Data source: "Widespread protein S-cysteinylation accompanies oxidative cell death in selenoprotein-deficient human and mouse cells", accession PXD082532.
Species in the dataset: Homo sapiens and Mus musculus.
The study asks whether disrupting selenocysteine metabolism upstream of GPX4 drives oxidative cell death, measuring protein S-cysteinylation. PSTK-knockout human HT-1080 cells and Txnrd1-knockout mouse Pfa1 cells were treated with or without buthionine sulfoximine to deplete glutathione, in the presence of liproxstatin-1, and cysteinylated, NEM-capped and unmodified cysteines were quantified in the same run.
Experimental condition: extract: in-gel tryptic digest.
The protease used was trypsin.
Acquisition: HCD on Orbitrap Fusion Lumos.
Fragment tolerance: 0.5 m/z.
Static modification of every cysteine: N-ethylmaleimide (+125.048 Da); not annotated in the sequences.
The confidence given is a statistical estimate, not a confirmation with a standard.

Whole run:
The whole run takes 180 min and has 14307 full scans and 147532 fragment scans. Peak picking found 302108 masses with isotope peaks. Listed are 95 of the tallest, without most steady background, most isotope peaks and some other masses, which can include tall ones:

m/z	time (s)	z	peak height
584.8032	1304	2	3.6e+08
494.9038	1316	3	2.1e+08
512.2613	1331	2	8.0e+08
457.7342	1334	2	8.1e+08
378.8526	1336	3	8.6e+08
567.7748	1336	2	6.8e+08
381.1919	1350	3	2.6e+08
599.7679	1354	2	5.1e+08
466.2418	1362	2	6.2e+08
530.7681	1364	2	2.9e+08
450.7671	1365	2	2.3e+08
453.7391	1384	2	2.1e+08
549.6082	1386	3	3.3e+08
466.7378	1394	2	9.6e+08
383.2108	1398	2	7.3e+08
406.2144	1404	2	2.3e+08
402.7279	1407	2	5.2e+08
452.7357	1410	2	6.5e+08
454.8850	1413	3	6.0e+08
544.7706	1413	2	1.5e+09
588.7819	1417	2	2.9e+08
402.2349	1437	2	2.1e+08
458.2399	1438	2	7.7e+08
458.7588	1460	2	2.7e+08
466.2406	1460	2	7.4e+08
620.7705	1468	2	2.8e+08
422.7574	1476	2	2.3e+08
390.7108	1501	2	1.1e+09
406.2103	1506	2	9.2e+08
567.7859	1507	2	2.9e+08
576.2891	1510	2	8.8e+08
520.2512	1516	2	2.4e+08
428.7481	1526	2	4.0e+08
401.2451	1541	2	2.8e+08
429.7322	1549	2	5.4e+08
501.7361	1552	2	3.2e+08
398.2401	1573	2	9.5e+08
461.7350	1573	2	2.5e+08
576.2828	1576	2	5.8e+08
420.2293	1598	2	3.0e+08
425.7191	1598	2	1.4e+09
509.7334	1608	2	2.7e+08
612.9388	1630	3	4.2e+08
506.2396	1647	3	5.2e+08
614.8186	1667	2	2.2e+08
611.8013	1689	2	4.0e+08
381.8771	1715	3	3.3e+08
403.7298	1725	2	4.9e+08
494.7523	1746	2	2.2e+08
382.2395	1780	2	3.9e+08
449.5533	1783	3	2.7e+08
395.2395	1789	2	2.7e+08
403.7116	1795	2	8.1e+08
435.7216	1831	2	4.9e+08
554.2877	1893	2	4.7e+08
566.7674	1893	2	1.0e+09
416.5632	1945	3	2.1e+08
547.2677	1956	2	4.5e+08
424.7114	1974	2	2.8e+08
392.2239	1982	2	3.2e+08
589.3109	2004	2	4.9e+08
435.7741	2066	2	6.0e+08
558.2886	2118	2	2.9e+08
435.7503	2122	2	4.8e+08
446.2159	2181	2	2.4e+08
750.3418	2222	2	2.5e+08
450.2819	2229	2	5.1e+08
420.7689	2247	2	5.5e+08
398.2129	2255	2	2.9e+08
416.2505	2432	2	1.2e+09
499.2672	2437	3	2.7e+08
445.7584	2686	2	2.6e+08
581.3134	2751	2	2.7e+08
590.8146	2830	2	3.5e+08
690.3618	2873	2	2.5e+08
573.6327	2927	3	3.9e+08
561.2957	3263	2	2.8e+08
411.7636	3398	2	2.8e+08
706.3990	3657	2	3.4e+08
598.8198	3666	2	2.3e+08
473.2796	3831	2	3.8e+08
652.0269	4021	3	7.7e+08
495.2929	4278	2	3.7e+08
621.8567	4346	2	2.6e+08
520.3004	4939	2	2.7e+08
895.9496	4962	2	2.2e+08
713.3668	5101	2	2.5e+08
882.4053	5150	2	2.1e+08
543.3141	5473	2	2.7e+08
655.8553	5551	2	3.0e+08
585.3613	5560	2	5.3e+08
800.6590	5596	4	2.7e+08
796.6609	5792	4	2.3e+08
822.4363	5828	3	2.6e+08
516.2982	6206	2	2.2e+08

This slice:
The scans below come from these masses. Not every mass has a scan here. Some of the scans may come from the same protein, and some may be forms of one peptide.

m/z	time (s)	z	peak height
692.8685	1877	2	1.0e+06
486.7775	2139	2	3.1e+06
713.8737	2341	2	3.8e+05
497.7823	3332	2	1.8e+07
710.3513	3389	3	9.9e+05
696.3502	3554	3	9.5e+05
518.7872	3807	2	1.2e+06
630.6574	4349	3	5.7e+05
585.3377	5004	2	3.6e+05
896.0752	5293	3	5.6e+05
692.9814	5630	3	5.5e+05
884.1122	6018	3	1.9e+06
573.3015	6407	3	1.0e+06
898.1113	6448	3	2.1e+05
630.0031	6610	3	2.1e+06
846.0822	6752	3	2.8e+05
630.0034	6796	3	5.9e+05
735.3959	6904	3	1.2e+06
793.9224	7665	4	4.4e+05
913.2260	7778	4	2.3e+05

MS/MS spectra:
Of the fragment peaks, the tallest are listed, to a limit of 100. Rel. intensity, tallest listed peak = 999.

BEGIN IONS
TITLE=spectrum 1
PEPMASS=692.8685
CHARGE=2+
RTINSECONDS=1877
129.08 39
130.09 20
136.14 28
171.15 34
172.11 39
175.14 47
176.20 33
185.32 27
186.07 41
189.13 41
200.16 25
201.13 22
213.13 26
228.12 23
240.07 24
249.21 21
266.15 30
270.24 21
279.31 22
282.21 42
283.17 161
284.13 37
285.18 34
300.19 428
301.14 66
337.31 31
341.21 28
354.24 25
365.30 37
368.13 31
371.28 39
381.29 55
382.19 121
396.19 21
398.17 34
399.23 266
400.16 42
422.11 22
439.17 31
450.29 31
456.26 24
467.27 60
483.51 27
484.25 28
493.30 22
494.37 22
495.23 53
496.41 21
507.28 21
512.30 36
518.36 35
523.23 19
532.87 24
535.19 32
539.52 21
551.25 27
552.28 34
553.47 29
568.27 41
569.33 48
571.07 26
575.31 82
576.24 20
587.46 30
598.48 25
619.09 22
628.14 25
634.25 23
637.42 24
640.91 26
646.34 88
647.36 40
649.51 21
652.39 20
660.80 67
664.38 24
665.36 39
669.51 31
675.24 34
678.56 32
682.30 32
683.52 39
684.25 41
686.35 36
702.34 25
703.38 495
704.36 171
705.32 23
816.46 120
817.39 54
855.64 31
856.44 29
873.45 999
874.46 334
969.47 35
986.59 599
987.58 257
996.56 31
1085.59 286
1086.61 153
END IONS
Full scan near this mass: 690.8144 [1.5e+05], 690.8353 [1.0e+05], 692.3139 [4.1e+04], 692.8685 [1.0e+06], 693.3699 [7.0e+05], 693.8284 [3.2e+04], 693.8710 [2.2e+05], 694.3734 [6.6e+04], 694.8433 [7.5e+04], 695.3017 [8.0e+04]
Proposed sequence: NGQVIGIGAGQQSR, probability 99%
Assigned peaks:
* 873.45 = y9
* 986.59 = y10
* 703.38 = y7
* 300.19 = b3
* 874.46 = y9 iso1
* 1085.59 = y11
* 399.23 = b4
* 987.58 = y10 iso1
* 704.36 = y7 iso1
* 283.17 = b3-NH3
* 1086.61 = y11 iso1
* 382.19 = b4-NH3
* 816.46 = y8
* 646.34 = y6
* 575.31 = y5
* 381.29 = b4-H2O
* 817.39 = y8 iso1
* 495.23 = b5-NH3
* 569.33 = b6
* 175.14 = y1
* 400.16 = b4 iso1
* 282.21 = b3-H2O
* 647.36 = y6 iso1
* 371.28 = a4
* 172.11 = b2
* 665.36 = b7-NH3
* 512.30 = b5
* 686.35 = y7-NH3
* 518.36 = y4
* 552.28 = b6-NH3
* 551.25 = b6-H2O
* 664.38 = b7-H2O
* 496.41 = b5-NH3 iso1
* 576.24 = y5 iso1

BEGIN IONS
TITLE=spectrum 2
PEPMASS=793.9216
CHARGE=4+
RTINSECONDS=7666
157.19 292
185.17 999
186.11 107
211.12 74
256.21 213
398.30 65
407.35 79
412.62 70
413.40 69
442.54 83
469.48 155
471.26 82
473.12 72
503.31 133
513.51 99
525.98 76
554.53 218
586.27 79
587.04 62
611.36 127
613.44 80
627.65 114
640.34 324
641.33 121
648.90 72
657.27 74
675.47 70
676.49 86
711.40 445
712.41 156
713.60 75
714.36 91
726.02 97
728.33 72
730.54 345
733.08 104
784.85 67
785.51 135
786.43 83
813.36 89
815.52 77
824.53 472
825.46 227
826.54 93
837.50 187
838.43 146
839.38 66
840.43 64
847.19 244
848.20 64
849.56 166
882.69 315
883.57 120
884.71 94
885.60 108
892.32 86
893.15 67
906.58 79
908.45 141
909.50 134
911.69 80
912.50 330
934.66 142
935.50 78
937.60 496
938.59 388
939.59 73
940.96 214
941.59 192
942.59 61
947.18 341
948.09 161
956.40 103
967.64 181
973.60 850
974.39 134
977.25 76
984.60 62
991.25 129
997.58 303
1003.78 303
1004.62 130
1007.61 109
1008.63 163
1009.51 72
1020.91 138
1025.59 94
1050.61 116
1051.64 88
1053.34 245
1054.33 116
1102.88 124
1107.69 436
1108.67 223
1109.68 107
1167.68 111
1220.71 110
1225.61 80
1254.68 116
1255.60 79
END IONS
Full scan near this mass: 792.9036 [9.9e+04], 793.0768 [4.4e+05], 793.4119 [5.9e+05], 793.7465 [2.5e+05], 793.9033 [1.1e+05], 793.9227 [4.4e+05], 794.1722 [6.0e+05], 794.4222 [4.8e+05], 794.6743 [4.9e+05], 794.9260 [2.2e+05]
Proposed sequence: IAAPSGSAADKVVIEACDELGIILAHTNLR, probability 99%
Assigned peaks:
* 185.17 = b2
* 973.60 = y27^3
* 937.60 = y8
* 824.53 = y7
* 711.40 = y6
* 1107.69 = y10
* 947.18 = y16^2
* 912.50 = b18^2
* 640.34 = y5
* 882.69 = y15^2
* 1003.78 = y17^2
* 157.19 = a2
* 1053.34 = y18^2 or b21-H2O^2
* 847.19 = y14^2
* 825.46 = y7 iso1
* 1108.67 = y10 iso1
* 554.53 = y10^2
* 256.21 = b3
* 712.41 = y6 iso1
* 469.48 = y8^2
* 1020.91 = y29^3
* 503.31 = y4
* 1102.88 = y19^2
* 641.33 = y5 iso1
* 1050.61 = y9 or b12-H2O
* 1167.68 = b13
* 1220.71 = y11
* 733.08 = y13^2
* 977.25 = b19^2
* 675.47 = y12^2

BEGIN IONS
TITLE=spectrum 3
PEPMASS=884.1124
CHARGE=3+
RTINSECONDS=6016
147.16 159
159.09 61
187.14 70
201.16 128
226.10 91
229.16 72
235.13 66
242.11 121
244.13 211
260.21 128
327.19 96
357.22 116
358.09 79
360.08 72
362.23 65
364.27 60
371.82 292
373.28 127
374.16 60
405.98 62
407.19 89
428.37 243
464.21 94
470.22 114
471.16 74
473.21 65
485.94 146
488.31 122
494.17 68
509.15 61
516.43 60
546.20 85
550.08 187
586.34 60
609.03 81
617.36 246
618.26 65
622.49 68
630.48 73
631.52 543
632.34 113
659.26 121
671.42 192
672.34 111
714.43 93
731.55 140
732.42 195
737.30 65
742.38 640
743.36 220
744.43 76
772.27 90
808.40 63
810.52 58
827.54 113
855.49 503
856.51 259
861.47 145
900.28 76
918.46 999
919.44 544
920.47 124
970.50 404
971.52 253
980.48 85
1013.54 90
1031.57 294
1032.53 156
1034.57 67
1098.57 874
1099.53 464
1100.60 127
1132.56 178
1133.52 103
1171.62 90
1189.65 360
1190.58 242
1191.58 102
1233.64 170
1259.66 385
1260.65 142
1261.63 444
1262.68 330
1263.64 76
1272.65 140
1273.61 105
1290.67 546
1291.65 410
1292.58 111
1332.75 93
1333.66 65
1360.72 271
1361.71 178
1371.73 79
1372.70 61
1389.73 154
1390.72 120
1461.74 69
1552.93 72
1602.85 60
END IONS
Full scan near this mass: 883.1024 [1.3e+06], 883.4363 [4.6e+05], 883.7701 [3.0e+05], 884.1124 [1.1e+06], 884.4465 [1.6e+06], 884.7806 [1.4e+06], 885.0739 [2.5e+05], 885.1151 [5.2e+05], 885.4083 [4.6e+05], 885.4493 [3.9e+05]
Proposed sequence: RAEISNAIDQYVTGTIGEDEDLIK, probability 99%
Assigned peaks:
* 918.46 = y8
* 1098.57 = b10
* 742.38 = b7
* 1290.67 = y12
* 919.44 = y8 iso1
* 631.52 = b11^2
* 855.49 = b8
* 1099.53 = b10 iso1
* 1261.63 = b11
* 1291.65 = y12 iso1
* 970.50 = b9
* 1189.65 = y11
* 1262.68 = b11 iso1
* 1031.57 = y9
* 371.82 = b7^2
* 1360.72 = b12
* 856.51 = b8 iso1
* 971.52 = b9 iso1
* 617.36 = y5
* 428.37 = b8^2
* 1190.58 = y11 iso1
* 743.36 = b7 iso1
* 732.42 = y6
* 671.42 = b6
* 550.08 = b10^2
* 1361.71 = b12 iso1
* 1132.56 = y10
* 1233.64 = a11
* 147.16 = y1
* 1032.53 = y9 iso1
* 1389.73 = y13
* 485.94 = b9^2
* 861.47 = y7
* 731.55 = b13^2
* 1272.65 = y12-H2O
* 260.21 = y2
* 373.28 = y3
* 488.31 = y4
* 1390.72 = y13 iso1
* 357.22 = b3
* 470.22 = b4
* 827.54 = a8
* 672.34 = b6 iso1
* 1273.61 = y12-H2O iso1
* 1133.52 = y10 iso1
* 714.43 = y6-H2O or a7
* 1013.54 = y9-H2O
* 1171.62 = y11-H2O
* 1371.73 = y13-H2O
* 1552.93 = y14
* 187.14 = y3^2
* 1461.74 = b13
* 618.26 = y5 iso1
* 516.43 = y9^2
* 1602.85 = b15-NH3
* 810.52 = b15^2

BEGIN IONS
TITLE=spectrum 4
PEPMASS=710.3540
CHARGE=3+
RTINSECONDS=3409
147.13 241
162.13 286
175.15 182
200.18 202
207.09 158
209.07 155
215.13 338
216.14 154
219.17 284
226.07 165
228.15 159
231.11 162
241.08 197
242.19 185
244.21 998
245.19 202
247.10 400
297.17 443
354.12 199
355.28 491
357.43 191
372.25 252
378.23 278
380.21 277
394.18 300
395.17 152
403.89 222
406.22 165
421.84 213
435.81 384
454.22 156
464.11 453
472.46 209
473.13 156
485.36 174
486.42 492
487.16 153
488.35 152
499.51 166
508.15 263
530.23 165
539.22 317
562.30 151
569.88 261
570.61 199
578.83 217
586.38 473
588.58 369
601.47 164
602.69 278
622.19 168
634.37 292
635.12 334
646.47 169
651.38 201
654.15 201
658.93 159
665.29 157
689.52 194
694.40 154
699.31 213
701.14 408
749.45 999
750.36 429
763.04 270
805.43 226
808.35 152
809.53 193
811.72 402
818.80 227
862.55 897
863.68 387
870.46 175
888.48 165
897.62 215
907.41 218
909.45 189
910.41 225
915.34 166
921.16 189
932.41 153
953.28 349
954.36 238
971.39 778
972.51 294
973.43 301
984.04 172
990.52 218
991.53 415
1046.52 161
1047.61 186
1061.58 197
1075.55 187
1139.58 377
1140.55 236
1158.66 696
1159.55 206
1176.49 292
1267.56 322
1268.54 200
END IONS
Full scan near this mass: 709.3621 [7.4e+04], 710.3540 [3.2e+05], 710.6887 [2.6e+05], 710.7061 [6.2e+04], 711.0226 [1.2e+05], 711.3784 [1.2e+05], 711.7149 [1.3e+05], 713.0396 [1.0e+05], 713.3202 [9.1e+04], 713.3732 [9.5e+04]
Proposed sequence: [Delta:H(2)C(2)]-YGM[Oxidation]NPHQTPAQLYTLQPK, probability 70%; alternatively something else, probability 30%
Assigned peaks:
* 749.45 = y6
* 244.21 = y2
* 862.55 = y7
* 971.39 = b8
* 1158.66 = y10
* 486.42 = b8^2
* 586.38 = y5
* 750.36 = y6 iso1
* 811.72 = y14^2
* 247.10 = b2
* 863.68 = y7 iso1
* 435.81 = b7^2
* 1139.58 = b10
* 1267.56 = b11
* 394.18 = b3
* 972.51 = b8 iso1
* 634.37 = b11^2
* 162.13 = a1
* 219.17 = a2
* 763.04 = y13^2
* 508.15 = b4
* 372.25 = y3
* 147.13 = y1
* 1140.55 = b10 iso1
* 990.52 = y8
* 1159.55 = y10 iso1
* 1268.54 = b11 iso1
* 1061.58 = y9
* 870.46 = b7 or b15-H2O^2
* 485.36 = y4
* 694.40 = y12^2

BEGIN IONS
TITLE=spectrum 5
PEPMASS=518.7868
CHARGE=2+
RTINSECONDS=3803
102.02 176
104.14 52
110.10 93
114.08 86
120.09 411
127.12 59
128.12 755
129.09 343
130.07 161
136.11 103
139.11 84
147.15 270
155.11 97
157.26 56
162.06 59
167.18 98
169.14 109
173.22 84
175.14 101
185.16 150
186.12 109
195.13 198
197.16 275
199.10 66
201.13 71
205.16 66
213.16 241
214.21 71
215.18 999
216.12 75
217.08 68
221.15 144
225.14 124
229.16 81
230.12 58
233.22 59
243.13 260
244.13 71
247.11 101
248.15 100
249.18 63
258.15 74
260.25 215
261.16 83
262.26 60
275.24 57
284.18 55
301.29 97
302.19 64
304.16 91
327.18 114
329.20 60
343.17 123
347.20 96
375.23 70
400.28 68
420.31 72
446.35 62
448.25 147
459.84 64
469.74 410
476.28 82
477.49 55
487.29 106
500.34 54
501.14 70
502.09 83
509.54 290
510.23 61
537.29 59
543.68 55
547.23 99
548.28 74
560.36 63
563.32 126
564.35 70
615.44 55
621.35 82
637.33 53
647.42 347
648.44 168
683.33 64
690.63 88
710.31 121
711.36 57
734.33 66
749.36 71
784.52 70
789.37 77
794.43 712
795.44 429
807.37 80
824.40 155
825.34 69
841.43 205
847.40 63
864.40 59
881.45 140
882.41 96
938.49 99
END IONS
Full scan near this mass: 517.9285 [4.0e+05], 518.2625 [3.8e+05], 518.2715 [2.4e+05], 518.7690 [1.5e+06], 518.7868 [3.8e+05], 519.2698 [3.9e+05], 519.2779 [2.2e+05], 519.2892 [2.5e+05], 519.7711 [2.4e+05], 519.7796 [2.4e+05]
Proposed sequence: [Acetyl]-SLFSNVVTK, probability 75%; alternatively something else, probability 25%
Assigned peaks:
* 215.18 = a2
* 794.43 = y7
* 795.44 = y7 iso1
* 120.09 = imm F
* 647.42 = y6
* 147.15 = y1
* 243.13 = b2
* 102.02 = a1
* 648.44 = y6 iso1
* 563.32 = a5
* 225.14 = b2-H2O
* 248.15 = y2
* 347.20 = y3
* 789.37 = b7
* 560.36 = y5
* 446.35 = y4
* 329.20 = y3-H2O

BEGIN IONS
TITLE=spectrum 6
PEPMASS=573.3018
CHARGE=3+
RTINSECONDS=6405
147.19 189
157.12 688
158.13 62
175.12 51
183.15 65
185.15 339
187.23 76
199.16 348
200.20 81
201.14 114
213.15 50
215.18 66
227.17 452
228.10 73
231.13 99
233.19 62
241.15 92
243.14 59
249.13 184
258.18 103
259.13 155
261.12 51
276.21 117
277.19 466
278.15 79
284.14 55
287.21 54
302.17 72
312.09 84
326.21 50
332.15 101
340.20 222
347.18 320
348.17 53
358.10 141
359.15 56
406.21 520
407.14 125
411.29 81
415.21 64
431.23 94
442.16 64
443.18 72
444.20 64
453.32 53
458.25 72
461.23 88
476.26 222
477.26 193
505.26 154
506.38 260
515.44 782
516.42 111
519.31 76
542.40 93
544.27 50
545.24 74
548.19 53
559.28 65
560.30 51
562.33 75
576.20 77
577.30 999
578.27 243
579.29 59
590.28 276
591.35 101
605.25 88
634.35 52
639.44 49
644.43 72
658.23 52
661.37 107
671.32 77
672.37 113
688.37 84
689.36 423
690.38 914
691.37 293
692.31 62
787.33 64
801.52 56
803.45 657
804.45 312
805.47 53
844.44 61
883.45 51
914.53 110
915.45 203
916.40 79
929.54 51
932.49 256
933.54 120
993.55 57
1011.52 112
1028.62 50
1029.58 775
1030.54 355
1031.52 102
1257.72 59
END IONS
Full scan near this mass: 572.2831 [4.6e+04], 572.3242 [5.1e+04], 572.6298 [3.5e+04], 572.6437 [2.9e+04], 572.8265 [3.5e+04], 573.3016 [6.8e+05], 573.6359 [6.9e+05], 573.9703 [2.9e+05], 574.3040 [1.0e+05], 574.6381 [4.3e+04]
Proposed sequence: ALFEEVPELLTEAEK, probability 99%
Assigned peaks:
* 577.30 = y5
* 690.38 = y6
* 515.44 = y9^2
* 1029.58 = y9
* 157.12 = a2
* 803.45 = y7
* 689.36 = b6
* 1030.54 = y9 iso1
* 185.15 = b2
* 347.18 = y3
* 804.45 = y7 iso1
* 691.37 = y6 iso1
* 590.28 = b5
* 932.49 = y8
* 578.27 = y5 iso1
* 476.26 = y4
* 915.45 = b8
* 147.19 = y1
* 259.13 = y2-NH3
* 933.54 = y8 iso1
* 276.21 = y2
* 672.37 = y6-H2O
* 1011.52 = y9-H2O
* 914.53 = y8-H2O
* 661.37 = a6
* 258.18 = y2-H2O
* 332.15 = b3
* 591.35 = b5 iso1
* 461.23 = b4
* 916.40 = b8 iso1
* 671.32 = b6-H2O
* 559.28 = y5-H2O
* 1257.72 = y11
* 1028.62 = b9

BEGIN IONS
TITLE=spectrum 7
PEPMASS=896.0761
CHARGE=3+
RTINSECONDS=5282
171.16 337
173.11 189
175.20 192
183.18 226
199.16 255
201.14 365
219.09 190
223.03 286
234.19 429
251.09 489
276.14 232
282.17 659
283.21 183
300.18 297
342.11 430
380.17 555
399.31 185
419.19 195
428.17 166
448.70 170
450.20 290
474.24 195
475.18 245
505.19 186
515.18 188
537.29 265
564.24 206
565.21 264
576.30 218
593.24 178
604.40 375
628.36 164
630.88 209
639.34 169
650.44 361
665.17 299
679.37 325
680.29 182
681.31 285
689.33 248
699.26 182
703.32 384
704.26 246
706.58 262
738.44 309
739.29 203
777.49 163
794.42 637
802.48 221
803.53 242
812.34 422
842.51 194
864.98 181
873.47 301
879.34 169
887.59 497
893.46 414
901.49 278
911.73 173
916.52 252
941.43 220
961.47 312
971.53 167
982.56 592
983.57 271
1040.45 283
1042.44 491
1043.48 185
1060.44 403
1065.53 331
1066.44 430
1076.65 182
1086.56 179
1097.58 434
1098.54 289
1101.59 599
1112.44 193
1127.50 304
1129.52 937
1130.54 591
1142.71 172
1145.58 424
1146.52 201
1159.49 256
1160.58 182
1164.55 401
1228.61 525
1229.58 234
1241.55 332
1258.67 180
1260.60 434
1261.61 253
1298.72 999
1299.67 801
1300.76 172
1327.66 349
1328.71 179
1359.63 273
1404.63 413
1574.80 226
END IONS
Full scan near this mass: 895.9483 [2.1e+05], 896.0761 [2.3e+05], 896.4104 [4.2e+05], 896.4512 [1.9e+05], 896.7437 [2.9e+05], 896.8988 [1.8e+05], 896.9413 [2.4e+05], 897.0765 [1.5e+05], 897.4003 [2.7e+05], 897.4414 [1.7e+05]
Proposed sequence: VTVVCEPEDYVVVSTEM[Oxidation]QSSESK, probability 99%
Assigned peaks:
* 1129.52 = y10
* 982.56 = b8
* 1130.54 = y10 iso1
* 1228.61 = y11
* 1042.44 = y9
* 1097.58 = b9
* 1260.60 = b10
* 234.19 = y2
* 812.34 = y7
* 201.14 = b2
* 1327.66 = y12
* 738.44 = b6-H2O
* 873.47 = b15^2
* 300.18 = b3
* 450.20 = y4
* 1098.54 = b9 iso1
* 1359.63 = b11
* 983.57 = b8 iso1
* 537.29 = y5
* 1261.61 = b10 iso1
* 1229.58 = y11 iso1
* 183.18 = b2-H2O
* 941.43 = y8
* 1112.44 = y10-NH3
* 1043.48 = y9 iso1
* 399.31 = b4
* 1328.71 = y12 iso1

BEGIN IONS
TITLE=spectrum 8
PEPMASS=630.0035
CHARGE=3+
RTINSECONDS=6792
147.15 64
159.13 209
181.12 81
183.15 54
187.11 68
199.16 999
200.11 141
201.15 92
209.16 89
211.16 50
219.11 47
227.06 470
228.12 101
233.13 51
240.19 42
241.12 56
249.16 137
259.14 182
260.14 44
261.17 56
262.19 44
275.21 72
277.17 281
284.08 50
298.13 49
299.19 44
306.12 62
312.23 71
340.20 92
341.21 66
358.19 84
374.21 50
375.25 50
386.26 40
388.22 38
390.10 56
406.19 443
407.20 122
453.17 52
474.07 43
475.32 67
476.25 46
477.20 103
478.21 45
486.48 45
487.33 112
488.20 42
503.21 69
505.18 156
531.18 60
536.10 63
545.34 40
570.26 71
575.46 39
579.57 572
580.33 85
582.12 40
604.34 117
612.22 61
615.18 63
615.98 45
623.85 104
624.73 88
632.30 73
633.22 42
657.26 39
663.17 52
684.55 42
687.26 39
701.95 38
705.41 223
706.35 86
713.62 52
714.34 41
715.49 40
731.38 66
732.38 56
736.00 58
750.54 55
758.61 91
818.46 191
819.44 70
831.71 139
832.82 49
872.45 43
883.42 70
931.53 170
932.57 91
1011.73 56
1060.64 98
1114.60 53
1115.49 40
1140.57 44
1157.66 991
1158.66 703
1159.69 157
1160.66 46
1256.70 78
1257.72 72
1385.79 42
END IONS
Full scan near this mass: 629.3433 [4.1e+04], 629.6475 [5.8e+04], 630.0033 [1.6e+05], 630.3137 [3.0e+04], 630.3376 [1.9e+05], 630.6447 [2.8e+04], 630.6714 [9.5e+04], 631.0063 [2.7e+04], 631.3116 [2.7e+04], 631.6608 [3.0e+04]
Proposed sequence: [Acetyl]-ALFEEVPELLTEAEKK, probability 65%; alternatively something else, probability 35%
Assigned peaks:
* 199.16 = a2
* 1157.66 = y10
* 1158.66 = y10 iso1
* 579.57 = y10^2
* 227.06 = b2
* 705.41 = y6
* 818.46 = y7
* 931.53 = y8
* 831.71 = y14^2
* 604.34 = y5
* 1060.64 = y9
* 932.57 = y8 iso1
* 209.16 = b2-H2O
* 706.35 = y6 iso1
* 1256.70 = y11
* 632.30 = b5
* 275.21 = y2
* 1257.72 = y11 iso1
* 819.44 = y7 iso1
* 503.21 = b4
* 475.32 = y4
* 731.38 = b6
* 147.15 = y1
* 374.21 = b3
* 1385.79 = y12
* 386.26 = y3-H2O

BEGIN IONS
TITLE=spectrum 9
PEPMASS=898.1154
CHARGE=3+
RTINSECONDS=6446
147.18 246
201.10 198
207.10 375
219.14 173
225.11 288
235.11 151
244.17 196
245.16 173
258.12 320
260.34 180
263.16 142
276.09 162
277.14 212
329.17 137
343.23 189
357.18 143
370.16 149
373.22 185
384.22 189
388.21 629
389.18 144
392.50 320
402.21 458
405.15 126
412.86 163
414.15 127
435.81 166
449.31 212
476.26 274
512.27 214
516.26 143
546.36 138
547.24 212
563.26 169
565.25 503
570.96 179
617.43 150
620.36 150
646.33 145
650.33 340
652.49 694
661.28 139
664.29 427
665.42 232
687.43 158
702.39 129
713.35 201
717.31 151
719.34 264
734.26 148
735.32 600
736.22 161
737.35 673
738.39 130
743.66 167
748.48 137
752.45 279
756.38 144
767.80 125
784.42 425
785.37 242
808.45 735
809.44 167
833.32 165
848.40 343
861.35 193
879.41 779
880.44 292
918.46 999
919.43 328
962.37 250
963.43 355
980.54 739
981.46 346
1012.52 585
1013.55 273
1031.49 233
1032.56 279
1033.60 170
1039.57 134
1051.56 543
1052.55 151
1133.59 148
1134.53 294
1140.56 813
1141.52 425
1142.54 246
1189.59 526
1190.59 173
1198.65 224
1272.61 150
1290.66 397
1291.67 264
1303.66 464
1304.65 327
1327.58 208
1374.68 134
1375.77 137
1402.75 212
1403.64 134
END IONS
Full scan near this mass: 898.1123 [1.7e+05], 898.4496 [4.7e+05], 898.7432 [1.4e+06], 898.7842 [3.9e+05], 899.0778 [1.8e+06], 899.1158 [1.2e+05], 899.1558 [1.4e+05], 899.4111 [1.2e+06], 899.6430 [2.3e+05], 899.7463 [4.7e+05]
Proposed sequence: [Acetyl]-RAEISNAIDQYVTGTIGEDEDLIK, probability 50%; alternatively something else, probability 50%
Assigned peaks:
* 918.46 = y8
* 1140.56 = b10
* 652.49 = b11^2
* 1012.52 = b9
* 1189.59 = y11
* 1303.66 = b11
* 784.42 = b7
* 1141.52 = b10 iso1
* 1290.66 = y12
* 919.43 = y8 iso1
* 1304.65 = b11 iso1
* 752.45 = b13^2
* 1291.67 = y12 iso1
* 147.18 = y1
* 785.37 = b7 iso1
* 1031.49 = y9
* 512.27 = b4
* 1402.75 = b12
* 449.31 = b8^2
* 713.35 = b6
* 861.35 = y7
* 373.22 = y3
* 260.34 = y2
* 570.96 = b10^2
* 1190.59 = y11 iso1
* 617.43 = y5
* 756.38 = a7
* 516.26 = y9^2
* 357.18 = b6^2
* 1403.64 = b12 iso1

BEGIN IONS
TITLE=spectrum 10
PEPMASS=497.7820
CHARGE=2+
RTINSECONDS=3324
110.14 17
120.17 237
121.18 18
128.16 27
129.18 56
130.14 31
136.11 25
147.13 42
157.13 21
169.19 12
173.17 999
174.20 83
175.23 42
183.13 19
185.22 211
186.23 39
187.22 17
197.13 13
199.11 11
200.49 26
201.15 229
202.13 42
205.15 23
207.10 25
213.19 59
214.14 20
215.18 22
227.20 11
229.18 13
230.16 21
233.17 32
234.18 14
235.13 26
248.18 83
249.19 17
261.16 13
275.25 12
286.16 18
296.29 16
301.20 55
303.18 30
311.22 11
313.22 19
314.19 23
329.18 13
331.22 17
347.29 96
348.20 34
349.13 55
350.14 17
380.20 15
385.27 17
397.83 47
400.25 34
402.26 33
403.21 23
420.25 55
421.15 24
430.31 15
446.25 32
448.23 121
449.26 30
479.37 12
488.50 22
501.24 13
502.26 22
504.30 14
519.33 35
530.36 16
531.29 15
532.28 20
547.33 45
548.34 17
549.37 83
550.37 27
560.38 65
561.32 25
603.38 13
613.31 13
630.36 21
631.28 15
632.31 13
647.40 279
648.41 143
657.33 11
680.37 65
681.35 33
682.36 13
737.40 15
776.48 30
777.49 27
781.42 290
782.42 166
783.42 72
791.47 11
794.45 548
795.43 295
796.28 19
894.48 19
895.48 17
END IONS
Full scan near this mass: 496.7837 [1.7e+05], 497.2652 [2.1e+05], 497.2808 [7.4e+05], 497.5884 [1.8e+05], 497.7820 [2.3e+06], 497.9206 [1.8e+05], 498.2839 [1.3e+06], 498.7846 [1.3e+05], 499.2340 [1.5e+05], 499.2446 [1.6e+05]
Proposed sequence: SLFSNVVTK, probability 99%
Assigned peaks:
* 173.17 = a2
* 794.45 = y7
* 795.43 = y7 iso1
* 647.40 = y6
* 120.17 = imm F
* 201.15 = b2
* 648.41 = b6
* 347.29 = y3
* 549.37 = b5
* 248.18 = y2
* 560.38 = y5
* 129.18 = y1-H2O
* 147.13 = y1
* 446.25 = y4
* 776.48 = y7-H2O
* 550.37 = b5 iso1
* 561.32 = y5 iso1
* 230.16 = y2-H2O

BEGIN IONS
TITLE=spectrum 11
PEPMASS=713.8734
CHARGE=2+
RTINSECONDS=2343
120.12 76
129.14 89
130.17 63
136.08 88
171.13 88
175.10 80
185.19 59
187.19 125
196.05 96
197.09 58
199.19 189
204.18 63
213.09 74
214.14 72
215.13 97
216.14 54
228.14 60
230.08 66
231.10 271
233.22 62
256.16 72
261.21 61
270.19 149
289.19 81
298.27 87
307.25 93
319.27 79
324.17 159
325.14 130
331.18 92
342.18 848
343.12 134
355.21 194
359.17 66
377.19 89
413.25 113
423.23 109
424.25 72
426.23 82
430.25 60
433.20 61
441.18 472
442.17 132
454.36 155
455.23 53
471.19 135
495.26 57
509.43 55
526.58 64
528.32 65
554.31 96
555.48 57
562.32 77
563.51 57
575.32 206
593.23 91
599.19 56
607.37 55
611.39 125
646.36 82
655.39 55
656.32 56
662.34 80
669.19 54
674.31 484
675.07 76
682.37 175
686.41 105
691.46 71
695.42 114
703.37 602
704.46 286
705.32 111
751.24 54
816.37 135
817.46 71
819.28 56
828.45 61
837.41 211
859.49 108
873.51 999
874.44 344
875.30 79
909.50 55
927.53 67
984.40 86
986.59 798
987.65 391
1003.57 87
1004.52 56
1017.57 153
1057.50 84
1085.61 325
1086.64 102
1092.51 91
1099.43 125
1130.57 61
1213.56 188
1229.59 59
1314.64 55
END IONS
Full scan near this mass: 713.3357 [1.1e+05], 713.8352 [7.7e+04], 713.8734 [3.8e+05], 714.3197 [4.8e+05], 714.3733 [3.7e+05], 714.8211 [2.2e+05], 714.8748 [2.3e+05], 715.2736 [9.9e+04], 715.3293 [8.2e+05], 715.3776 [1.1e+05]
Relative to scan 1, this peptide measures about 42.01 Da heavier. The peaks in common include scan 1's y1, y5, y6, y7, y8, y9, y10 and y11. Shifted by that mass: scan 1's b2 to 214.14, b3 to 342.18, b4 to 441.18, b5 to 554.31, b6 to 611.39.
Proposed sequence: [Acetyl]-NGQVIGIGAGQQSR, probability 70%; alternatively something else, probability 30%
Assigned peaks:
* 873.51 = y9
* 342.18 = b3
* 986.59 = y10
* 703.37 = y7
* 441.18 = b4
* 987.65 = y10 iso1
* 874.44 = y9 iso1
* 1085.61 = y11
* 704.46 = y7 iso1
* 575.32 = y5
* 1213.56 = y12
* 324.17 = b3-H2O
* 816.37 = y8
* 442.17 = b4 iso1
* 611.39 = b6
* 413.25 = a4
* 423.23 = b4-H2O
* 1086.64 = y11 iso1
* 196.05 = b2-H2O
* 554.31 = b5
* 593.23 = b6-H2O
* 129.14 = a1
* 646.36 = y6
* 175.10 = y1
* 214.14 = b2
* 817.46 = y8 iso1
* 607.37 = y12^2
* 909.50 = b10

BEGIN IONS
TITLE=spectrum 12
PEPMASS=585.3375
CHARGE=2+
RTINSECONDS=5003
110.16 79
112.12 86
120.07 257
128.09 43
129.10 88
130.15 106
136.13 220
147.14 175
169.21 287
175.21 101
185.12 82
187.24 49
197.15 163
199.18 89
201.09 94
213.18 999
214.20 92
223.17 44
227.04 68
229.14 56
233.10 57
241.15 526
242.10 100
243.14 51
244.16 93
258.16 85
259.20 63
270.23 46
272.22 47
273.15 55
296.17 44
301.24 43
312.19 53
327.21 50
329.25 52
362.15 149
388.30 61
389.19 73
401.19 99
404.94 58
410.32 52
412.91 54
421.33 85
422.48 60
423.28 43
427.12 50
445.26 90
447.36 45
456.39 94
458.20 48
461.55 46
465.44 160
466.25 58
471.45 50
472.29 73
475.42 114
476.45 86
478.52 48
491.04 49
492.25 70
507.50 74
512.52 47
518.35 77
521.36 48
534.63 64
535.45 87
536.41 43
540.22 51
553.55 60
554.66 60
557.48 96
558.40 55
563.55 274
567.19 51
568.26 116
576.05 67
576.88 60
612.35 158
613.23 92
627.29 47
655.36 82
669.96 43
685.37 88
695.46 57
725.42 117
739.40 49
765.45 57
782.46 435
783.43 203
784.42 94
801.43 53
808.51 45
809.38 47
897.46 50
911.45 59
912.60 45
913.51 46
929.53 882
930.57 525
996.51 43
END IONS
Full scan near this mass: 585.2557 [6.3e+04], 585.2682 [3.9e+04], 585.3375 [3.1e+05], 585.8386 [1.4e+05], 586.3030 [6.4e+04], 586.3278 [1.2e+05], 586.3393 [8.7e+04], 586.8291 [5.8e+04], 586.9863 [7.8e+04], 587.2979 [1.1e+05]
Proposed sequence: [Delta:H(2)C(2)]-TLFGLHLSQK, probability 70%; alternatively something else, probability 30%
Assigned peaks:
* 213.18 = a2
* 929.53 = y8
* 241.15 = b2
* 930.57 = y8 iso1
* 782.46 = y7
* 120.07 = imm F
* 783.43 = y7 iso1
* 147.14 = y1
* 465.44 = y8^2
* 612.35 = y5
* 362.15 = y3
* 725.42 = y6
* 475.42 = y4
* 130.15 = y1-NH3
* 445.26 = b4
* 129.10 = y1-H2O
* 258.16 = y2-NH3
* 110.16 = imm H
* 388.30 = b3
* 911.45 = y8-H2O
* 695.46 = b6
* 765.45 = y7-NH3
* 808.51 = b7
* 223.17 = b2-H2O
* 128.09 = b1

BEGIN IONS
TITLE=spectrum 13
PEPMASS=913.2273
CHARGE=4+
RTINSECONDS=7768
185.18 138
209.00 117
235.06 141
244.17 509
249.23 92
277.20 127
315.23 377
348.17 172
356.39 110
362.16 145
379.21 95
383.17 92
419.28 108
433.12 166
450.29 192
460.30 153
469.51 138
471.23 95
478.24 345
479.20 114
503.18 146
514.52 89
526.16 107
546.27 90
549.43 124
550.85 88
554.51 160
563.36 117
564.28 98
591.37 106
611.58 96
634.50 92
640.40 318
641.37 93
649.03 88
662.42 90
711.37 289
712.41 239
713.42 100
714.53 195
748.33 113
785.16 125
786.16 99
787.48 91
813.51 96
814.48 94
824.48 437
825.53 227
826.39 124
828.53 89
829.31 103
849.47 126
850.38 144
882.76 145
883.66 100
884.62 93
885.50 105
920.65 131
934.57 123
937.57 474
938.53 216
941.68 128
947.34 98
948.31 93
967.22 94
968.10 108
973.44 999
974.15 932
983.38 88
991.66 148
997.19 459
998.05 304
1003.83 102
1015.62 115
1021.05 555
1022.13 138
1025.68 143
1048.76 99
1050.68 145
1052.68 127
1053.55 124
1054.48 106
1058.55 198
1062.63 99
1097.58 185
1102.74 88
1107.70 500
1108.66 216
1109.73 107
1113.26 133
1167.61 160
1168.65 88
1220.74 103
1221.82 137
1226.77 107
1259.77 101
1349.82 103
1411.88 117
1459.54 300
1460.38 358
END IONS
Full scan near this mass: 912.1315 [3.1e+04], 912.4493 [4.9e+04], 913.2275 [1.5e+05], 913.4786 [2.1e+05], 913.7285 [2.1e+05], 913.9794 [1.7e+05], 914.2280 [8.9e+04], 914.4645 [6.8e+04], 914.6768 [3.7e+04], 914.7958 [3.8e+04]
Relative to scan 2, this peptide measures about 477.22 Da heavier. Recurring here: scan 2's y7, y8, y10, y10^2, y11, y17^2, y19^2 and y27^3. Moved by the same mass: that scan's b2 to 662.42 (b7 here).
Proposed sequence: SGVAYIAAPSGSAADKVVIEACDELGIILAHTNLR, probability 99%
Assigned peaks:
* 973.44 = y27^3
* 244.17 = b3
* 1107.70 = y10
* 937.57 = y8
* 997.19 = y28^3
* 824.48 = y7
* 315.23 = b4
* 478.24 = b5
* 640.40 = y5
* 1459.54 = y27^2
* 711.37 = y6
* 825.53 = y7 iso1
* 938.53 = y8 iso1
* 1108.66 = y10 iso1
* 554.51 = y10^2
* 503.18 = y4
* 1050.68 = y9
* 563.36 = a6
* 479.20 = b5 iso1
* 356.39 = y6^2
* 591.37 = b6
* 1220.74 = y11
* 1349.82 = y12
* 1003.83 = y17^2
* 1259.77 = y22^2
* 641.37 = y5 iso1
* 662.42 = b7
* 1102.74 = y19^2

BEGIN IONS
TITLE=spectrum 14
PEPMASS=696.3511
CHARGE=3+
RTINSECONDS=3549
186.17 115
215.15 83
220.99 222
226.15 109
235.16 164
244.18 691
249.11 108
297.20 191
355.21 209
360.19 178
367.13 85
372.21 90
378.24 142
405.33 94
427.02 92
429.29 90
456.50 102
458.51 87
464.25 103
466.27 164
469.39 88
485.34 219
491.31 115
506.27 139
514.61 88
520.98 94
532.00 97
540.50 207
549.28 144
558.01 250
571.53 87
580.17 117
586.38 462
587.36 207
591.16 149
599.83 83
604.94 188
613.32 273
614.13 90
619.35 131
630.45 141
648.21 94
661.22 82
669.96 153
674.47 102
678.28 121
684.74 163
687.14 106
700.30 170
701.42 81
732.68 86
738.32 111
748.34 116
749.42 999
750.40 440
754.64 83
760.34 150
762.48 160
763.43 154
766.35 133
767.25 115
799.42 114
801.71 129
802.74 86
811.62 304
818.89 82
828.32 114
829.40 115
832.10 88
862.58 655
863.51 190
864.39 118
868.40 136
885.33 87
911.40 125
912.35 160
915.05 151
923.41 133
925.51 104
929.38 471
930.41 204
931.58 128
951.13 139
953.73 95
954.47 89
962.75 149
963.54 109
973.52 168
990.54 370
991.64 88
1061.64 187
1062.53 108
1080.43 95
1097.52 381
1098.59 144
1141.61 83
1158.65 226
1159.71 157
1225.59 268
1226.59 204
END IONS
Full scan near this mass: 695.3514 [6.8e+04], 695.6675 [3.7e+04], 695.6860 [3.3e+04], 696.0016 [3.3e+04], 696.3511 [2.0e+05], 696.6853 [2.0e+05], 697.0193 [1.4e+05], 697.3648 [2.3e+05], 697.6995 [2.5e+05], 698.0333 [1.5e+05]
Proposed sequence: YGMNPHQTPAQLYTLQPK, probability 99%
Assigned peaks:
* 749.42 = y6
* 244.18 = y2
* 862.58 = y7
* 929.38 = b8
* 586.38 = y5
* 750.40 = y6 iso1
* 1097.52 = b10
* 990.54 = y8
* 811.62 = y14^2
* 613.32 = b11^2
* 1225.59 = b11
* 1158.65 = y10
* 485.34 = y4
* 355.21 = y3-NH3
* 587.36 = y5 iso1
* 1226.59 = b11 iso1
* 930.41 = b8 iso1
* 863.51 = y7 iso1
* 1061.64 = y9
* 700.30 = b6
* 973.52 = y8-NH3
* 466.27 = b4
* 912.35 = b8-NH3
* 1159.71 = y10 iso1
* 669.96 = b12^2
* 962.75 = y17^2
* 549.28 = b10^2
* 1098.59 = b10 iso1
* 630.45 = y11^2
* 868.40 = y15^2
* 911.40 = b8-H2O
* 828.32 = b7
* 226.15 = y2-H2O
* 1062.53 = y9 iso1
* 372.21 = y3
* 991.64 = y8 iso1
* 701.42 = b6 iso1

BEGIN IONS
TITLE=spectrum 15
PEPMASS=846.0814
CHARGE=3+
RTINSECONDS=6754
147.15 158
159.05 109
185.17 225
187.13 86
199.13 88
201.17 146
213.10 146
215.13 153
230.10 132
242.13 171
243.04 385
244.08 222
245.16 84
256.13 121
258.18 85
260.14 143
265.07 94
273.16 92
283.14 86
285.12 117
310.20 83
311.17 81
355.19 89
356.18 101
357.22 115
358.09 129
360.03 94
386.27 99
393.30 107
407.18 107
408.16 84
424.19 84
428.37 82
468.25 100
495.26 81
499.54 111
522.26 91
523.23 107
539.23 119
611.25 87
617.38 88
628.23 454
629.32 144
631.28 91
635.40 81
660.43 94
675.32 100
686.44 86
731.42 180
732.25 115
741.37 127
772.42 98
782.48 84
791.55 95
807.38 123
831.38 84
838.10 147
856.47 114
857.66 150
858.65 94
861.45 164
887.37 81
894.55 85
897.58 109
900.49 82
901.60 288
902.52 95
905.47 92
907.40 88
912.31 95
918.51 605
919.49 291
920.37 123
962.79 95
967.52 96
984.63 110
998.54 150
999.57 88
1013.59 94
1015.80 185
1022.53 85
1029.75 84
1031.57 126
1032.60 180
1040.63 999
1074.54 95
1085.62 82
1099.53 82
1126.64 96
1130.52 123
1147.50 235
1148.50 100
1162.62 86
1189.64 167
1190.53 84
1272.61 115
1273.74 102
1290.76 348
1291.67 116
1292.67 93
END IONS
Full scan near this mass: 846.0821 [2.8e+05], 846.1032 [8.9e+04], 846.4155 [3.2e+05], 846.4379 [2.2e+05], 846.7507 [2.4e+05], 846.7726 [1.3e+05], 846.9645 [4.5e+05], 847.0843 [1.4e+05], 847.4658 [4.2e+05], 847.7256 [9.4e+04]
Relative to scan 3, the neutral mass is about 114.09 Da lighter. The peaks in common include that scan's y1, y2, y5, y7, y8, y9, y11 and y12. Moved by the same mass: that scan's b3 to 243.04 (b2 here), b4 to 356.18 (b3 here), b7 to 628.23 (b6 here), b8 to 741.37 (b7 here), b9 to 856.47 (b8 here).
Proposed sequence: [Acetyl]-AEISNAIDQYVTGTIGEDEDLIK, probability 75%; alternatively something else, probability 25%
Assigned peaks:
* 918.51 = y8
* 628.23 = b6
* 243.04 = b2
* 1290.76 = y12
* 919.49 = y8 iso1
* 1147.50 = b10 or y21^2
* 1189.64 = y11
* 861.45 = y7
* 147.15 = y1
* 215.13 = a2
* 629.32 = b6 iso1
* 260.14 = y2
* 741.37 = b7
* 1031.57 = y9
* 539.23 = b5-H2O
* 1291.67 = y12 iso1
* 856.47 = b8
* 984.63 = b9
* 356.18 = b3
* 617.38 = y5
* 611.25 = b6-NH3
* 1190.53 = y11 iso1
* 900.49 = y8-H2O

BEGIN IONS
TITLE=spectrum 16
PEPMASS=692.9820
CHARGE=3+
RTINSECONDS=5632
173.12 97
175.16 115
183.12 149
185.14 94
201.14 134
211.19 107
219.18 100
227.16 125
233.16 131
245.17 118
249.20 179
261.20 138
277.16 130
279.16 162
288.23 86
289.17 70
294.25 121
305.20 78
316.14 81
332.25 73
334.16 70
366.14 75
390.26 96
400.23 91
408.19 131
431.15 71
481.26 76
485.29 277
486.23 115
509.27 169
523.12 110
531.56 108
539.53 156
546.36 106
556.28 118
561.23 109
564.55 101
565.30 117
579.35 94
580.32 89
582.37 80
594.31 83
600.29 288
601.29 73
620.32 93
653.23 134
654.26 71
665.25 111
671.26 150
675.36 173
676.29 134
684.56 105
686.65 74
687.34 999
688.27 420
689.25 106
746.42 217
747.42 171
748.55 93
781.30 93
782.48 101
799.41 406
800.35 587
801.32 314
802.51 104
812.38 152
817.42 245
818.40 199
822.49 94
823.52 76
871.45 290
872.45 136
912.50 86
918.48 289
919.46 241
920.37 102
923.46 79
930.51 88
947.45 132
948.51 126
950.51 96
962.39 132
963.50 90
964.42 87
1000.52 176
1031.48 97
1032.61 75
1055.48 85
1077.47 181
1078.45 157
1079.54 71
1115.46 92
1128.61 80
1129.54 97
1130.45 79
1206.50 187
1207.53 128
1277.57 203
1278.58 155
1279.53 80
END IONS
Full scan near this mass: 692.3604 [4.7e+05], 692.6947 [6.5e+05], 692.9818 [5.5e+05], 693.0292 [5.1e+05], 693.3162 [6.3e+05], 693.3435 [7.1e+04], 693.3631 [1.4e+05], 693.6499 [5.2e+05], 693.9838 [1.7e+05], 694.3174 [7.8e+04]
Proposed sequence: [Acetyl]-AFTHTAQYDEAISDYFR, probability 50%; alternatively something else, probability 50%
Assigned peaks:
* 687.34 = y5
* 800.35 = y6
* 688.27 = y5 iso1
* 799.41 = b7
* 801.32 = y6 iso1
* 871.45 = y7
* 600.29 = y4 or b5
* 485.29 = y3
* 1277.57 = b11
* 1206.50 = b10
* 1077.47 = b9
* 1000.52 = y8
* 1078.45 = b9 iso1
* 539.53 = b9^2
* 671.26 = b6
* 261.20 = b2
* 872.45 = y7 iso1
* 962.39 = b8
* 233.16 = a2
* 1207.53 = b10 iso1
* 175.16 = y1
* 486.23 = y3 iso1
* 1115.46 = y9
* 400.23 = b7^2
* 963.50 = b8 iso1
* 305.20 = y2-NH3
* 481.26 = b4-H2O
* 334.16 = a3

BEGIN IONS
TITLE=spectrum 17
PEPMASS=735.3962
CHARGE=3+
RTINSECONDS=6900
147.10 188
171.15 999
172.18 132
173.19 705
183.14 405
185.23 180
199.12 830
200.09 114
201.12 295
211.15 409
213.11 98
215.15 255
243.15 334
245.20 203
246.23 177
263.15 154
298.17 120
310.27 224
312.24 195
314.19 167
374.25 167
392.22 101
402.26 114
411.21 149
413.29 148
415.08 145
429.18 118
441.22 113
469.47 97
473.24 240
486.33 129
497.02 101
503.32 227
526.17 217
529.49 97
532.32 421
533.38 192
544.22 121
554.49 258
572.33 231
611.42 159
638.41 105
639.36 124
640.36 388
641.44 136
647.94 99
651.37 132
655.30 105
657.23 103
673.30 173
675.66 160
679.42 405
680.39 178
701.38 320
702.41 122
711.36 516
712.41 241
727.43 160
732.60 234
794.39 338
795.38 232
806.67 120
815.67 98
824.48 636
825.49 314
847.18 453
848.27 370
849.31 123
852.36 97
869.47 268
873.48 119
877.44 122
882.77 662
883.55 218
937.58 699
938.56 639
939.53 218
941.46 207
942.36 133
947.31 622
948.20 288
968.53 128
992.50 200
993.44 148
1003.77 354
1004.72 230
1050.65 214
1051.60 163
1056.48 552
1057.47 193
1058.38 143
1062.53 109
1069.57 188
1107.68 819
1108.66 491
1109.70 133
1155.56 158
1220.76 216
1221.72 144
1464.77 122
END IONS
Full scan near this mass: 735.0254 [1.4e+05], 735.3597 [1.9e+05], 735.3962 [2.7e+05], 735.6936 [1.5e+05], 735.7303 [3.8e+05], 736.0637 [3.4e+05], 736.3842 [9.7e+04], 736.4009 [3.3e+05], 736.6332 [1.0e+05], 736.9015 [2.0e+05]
Relative to scan 2, this peptide measures about 968.49 Da lighter. Shared peaks include scan 2's y10, y10^2, y11, y12^2, y14^2, y15^2, y16^2 and y17^2. Shifted by that mass: scan 2's b13 to 199.12 (b2 here).
Proposed sequence: VVIEACDELGIILAHTNLR, probability 99%
Assigned peaks:
* 171.15 = a2
* 199.12 = b2
* 1107.68 = y10
* 937.58 = y8
* 882.77 = y15^2
* 824.48 = y7
* 947.31 = y16^2
* 711.36 = y6
* 1108.66 = y10 iso1
* 847.18 = y14^2
* 640.36 = y5
* 1003.77 = y17^2
* 825.49 = y7 iso1
* 554.49 = y10^2
* 712.41 = y6 iso1
* 503.32 = y4
* 526.17 = y9^2
* 1220.76 = y11
* 1050.65 = y9
* 312.24 = b3
* 1051.60 = y9 iso1
* 675.66 = y12^2
* 1221.72 = y11 iso1
* 641.44 = y5 iso1
* 1464.77 = y13
* 402.26 = y3
* 441.22 = b4
* 469.47 = y8^2

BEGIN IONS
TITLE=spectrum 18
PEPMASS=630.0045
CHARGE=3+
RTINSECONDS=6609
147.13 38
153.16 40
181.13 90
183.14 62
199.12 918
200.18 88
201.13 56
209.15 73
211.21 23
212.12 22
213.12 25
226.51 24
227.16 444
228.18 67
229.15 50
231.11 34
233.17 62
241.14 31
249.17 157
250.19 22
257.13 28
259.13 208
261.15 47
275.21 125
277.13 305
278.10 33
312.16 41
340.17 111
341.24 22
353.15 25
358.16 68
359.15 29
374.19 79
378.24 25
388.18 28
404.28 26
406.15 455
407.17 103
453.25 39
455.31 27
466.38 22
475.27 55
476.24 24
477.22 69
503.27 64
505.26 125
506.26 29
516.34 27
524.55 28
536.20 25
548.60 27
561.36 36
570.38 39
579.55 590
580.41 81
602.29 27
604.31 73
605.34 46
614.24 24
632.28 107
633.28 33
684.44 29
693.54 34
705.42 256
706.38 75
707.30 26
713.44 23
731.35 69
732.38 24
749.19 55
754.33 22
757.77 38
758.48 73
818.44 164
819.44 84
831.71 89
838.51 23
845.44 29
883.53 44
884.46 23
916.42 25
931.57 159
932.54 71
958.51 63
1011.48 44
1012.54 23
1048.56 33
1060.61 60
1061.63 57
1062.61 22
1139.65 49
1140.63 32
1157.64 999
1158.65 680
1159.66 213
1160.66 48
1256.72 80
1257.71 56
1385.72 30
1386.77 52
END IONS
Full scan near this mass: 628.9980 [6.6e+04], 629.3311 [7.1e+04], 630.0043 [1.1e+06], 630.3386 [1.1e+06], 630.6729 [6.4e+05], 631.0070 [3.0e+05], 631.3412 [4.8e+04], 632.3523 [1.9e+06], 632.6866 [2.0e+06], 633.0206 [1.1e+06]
Proposed sequence: [Acetyl]-ALFEEVPELLTEAEKK, probability 75%; alternatively something else, probability 25%
Assigned peaks:
* 1157.64 = y10
* 199.12 = a2
* 1158.65 = y10 iso1
* 579.55 = y10^2
* 227.16 = b2
* 705.42 = y6
* 818.44 = y7
* 931.57 = y8
* 275.21 = y2
* 632.28 = b5
* 831.71 = y14^2
* 819.44 = y7 iso1
* 1256.72 = y11
* 374.19 = b3
* 706.38 = y6 iso1
* 209.15 = b2-H2O
* 604.31 = y5
* 932.54 = y8 iso1
* 731.35 = b6
* 503.27 = b4
* 1060.61 = y9
* 1257.71 = y11 iso1
* 475.27 = y4
* 1139.65 = y10-H2O
* 147.13 = y1
* 693.54 = y12^2
* 633.28 = b5 iso1
* 1385.72 = y12
* 404.28 = y3
* 614.24 = b5-H2O
* 732.38 = b6 iso1
* 466.38 = y8^2

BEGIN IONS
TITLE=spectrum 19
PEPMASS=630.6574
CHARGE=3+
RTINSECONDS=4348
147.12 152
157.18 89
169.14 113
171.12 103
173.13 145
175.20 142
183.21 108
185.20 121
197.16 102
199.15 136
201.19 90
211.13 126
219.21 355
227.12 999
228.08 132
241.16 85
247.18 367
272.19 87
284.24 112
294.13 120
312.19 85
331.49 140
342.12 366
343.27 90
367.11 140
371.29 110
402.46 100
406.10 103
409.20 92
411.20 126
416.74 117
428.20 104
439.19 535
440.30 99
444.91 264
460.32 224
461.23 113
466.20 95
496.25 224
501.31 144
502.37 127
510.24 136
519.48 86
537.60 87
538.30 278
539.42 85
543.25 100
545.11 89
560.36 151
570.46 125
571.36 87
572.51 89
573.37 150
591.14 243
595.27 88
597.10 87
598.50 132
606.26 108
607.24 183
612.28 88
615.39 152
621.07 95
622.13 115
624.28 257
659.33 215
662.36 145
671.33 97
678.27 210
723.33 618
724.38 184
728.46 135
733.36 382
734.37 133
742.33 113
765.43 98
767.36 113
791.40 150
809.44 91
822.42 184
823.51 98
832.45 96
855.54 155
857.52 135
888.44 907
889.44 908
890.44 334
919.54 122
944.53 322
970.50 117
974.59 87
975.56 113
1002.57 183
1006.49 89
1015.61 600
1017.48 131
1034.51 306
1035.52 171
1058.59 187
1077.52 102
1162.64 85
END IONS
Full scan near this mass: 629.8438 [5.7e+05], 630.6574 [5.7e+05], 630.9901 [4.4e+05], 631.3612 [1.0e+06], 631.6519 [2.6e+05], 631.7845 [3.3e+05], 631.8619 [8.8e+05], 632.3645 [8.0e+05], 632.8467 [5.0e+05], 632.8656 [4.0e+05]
Proposed sequence: [Acetyl]-HVSPAGAAVGIPLSEDEAK, probability 60%; alternatively something else, probability 40%
Assigned peaks:
* 889.44 = b10
* 888.44 = y8
* 733.36 = b8
* 890.44 = b10 iso1
* 591.14 = y5 or b6
* 678.27 = y6
* 1058.59 = y10
* 1002.57 = b11
* 147.12 = y1
* 791.40 = y7
* 662.36 = b7
* 501.31 = y9^2
* 734.37 = b8 iso1
* 416.74 = b9^2
* 832.45 = b9

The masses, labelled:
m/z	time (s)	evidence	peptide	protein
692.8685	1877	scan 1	NGQVIGIGAGQQSR	ATIC
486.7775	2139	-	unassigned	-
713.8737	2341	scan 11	[Acetyl]-NGQVIGIGAGQQSR (uncertain)	ATIC, if the peptide is right
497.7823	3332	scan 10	SLFSNVVTK	ATIC
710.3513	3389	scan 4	[Delta:H(2)C(2)]-YGM[Oxidation]NPHQTPAQLYTLQPK (uncertain)	ATIC, if the peptide is right
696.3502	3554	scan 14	YGMNPHQTPAQLYTLQPK	ATIC
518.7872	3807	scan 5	[Acetyl]-SLFSNVVTK (uncertain)	ATIC, if the peptide is right
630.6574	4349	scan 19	[Acetyl]-HVSPAGAAVGIPLSEDEAK (uncertain)	ATIC, if the peptide is right
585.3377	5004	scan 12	[Delta:H(2)C(2)]-TLFGLHLSQK (uncertain)	ATIC, if the peptide is right
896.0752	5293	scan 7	VTVVCEPEDYVVVSTEM[Oxidation]QSSESK	ATIC
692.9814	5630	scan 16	[Acetyl]-AFTHTAQYDEAISDYFR (uncertain)	ATIC, if the peptide is right
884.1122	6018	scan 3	RAEISNAIDQYVTGTIGEDEDLIK	ATIC
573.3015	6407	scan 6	ALFEEVPELLTEAEK	ATIC
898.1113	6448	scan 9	[Acetyl]-RAEISNAIDQYVTGTIGEDEDLIK (only a guess)	ATIC, if the peptide is right
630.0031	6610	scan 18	[Acetyl]-ALFEEVPELLTEAEKK (uncertain)	ATIC, if the peptide is right
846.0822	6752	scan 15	[Acetyl]-AEISNAIDQYVTGTIGEDEDLIK (uncertain)	ATIC, if the peptide is right
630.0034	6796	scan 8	[Acetyl]-ALFEEVPELLTEAEKK (uncertain)	ATIC, if the peptide is right
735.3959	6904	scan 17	VVIEACDELGIILAHTNLR	ATIC
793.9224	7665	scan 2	IAAPSGSAADKVVIEACDELGIILAHTNLR	ATIC
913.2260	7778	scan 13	SGVAYIAAPSGSAADKVVIEACDELGIILAHTNLR	ATIC

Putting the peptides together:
- Scans 1, 2, 3, 6, 7, 10, 13, 14 and 17: 9 peptides of Bifunctional purine biosynthesis protein ATIC (ATIC, P31939, Homo sapiens). These scans cover residues 142-164, 208-225, 398-406, 438-451, 484-507, 510-524 and 554-588 of its 592 residues. Scans 4, 5, 8, 9, 11, 12, 15, 16, 18 and 19 may belong here too.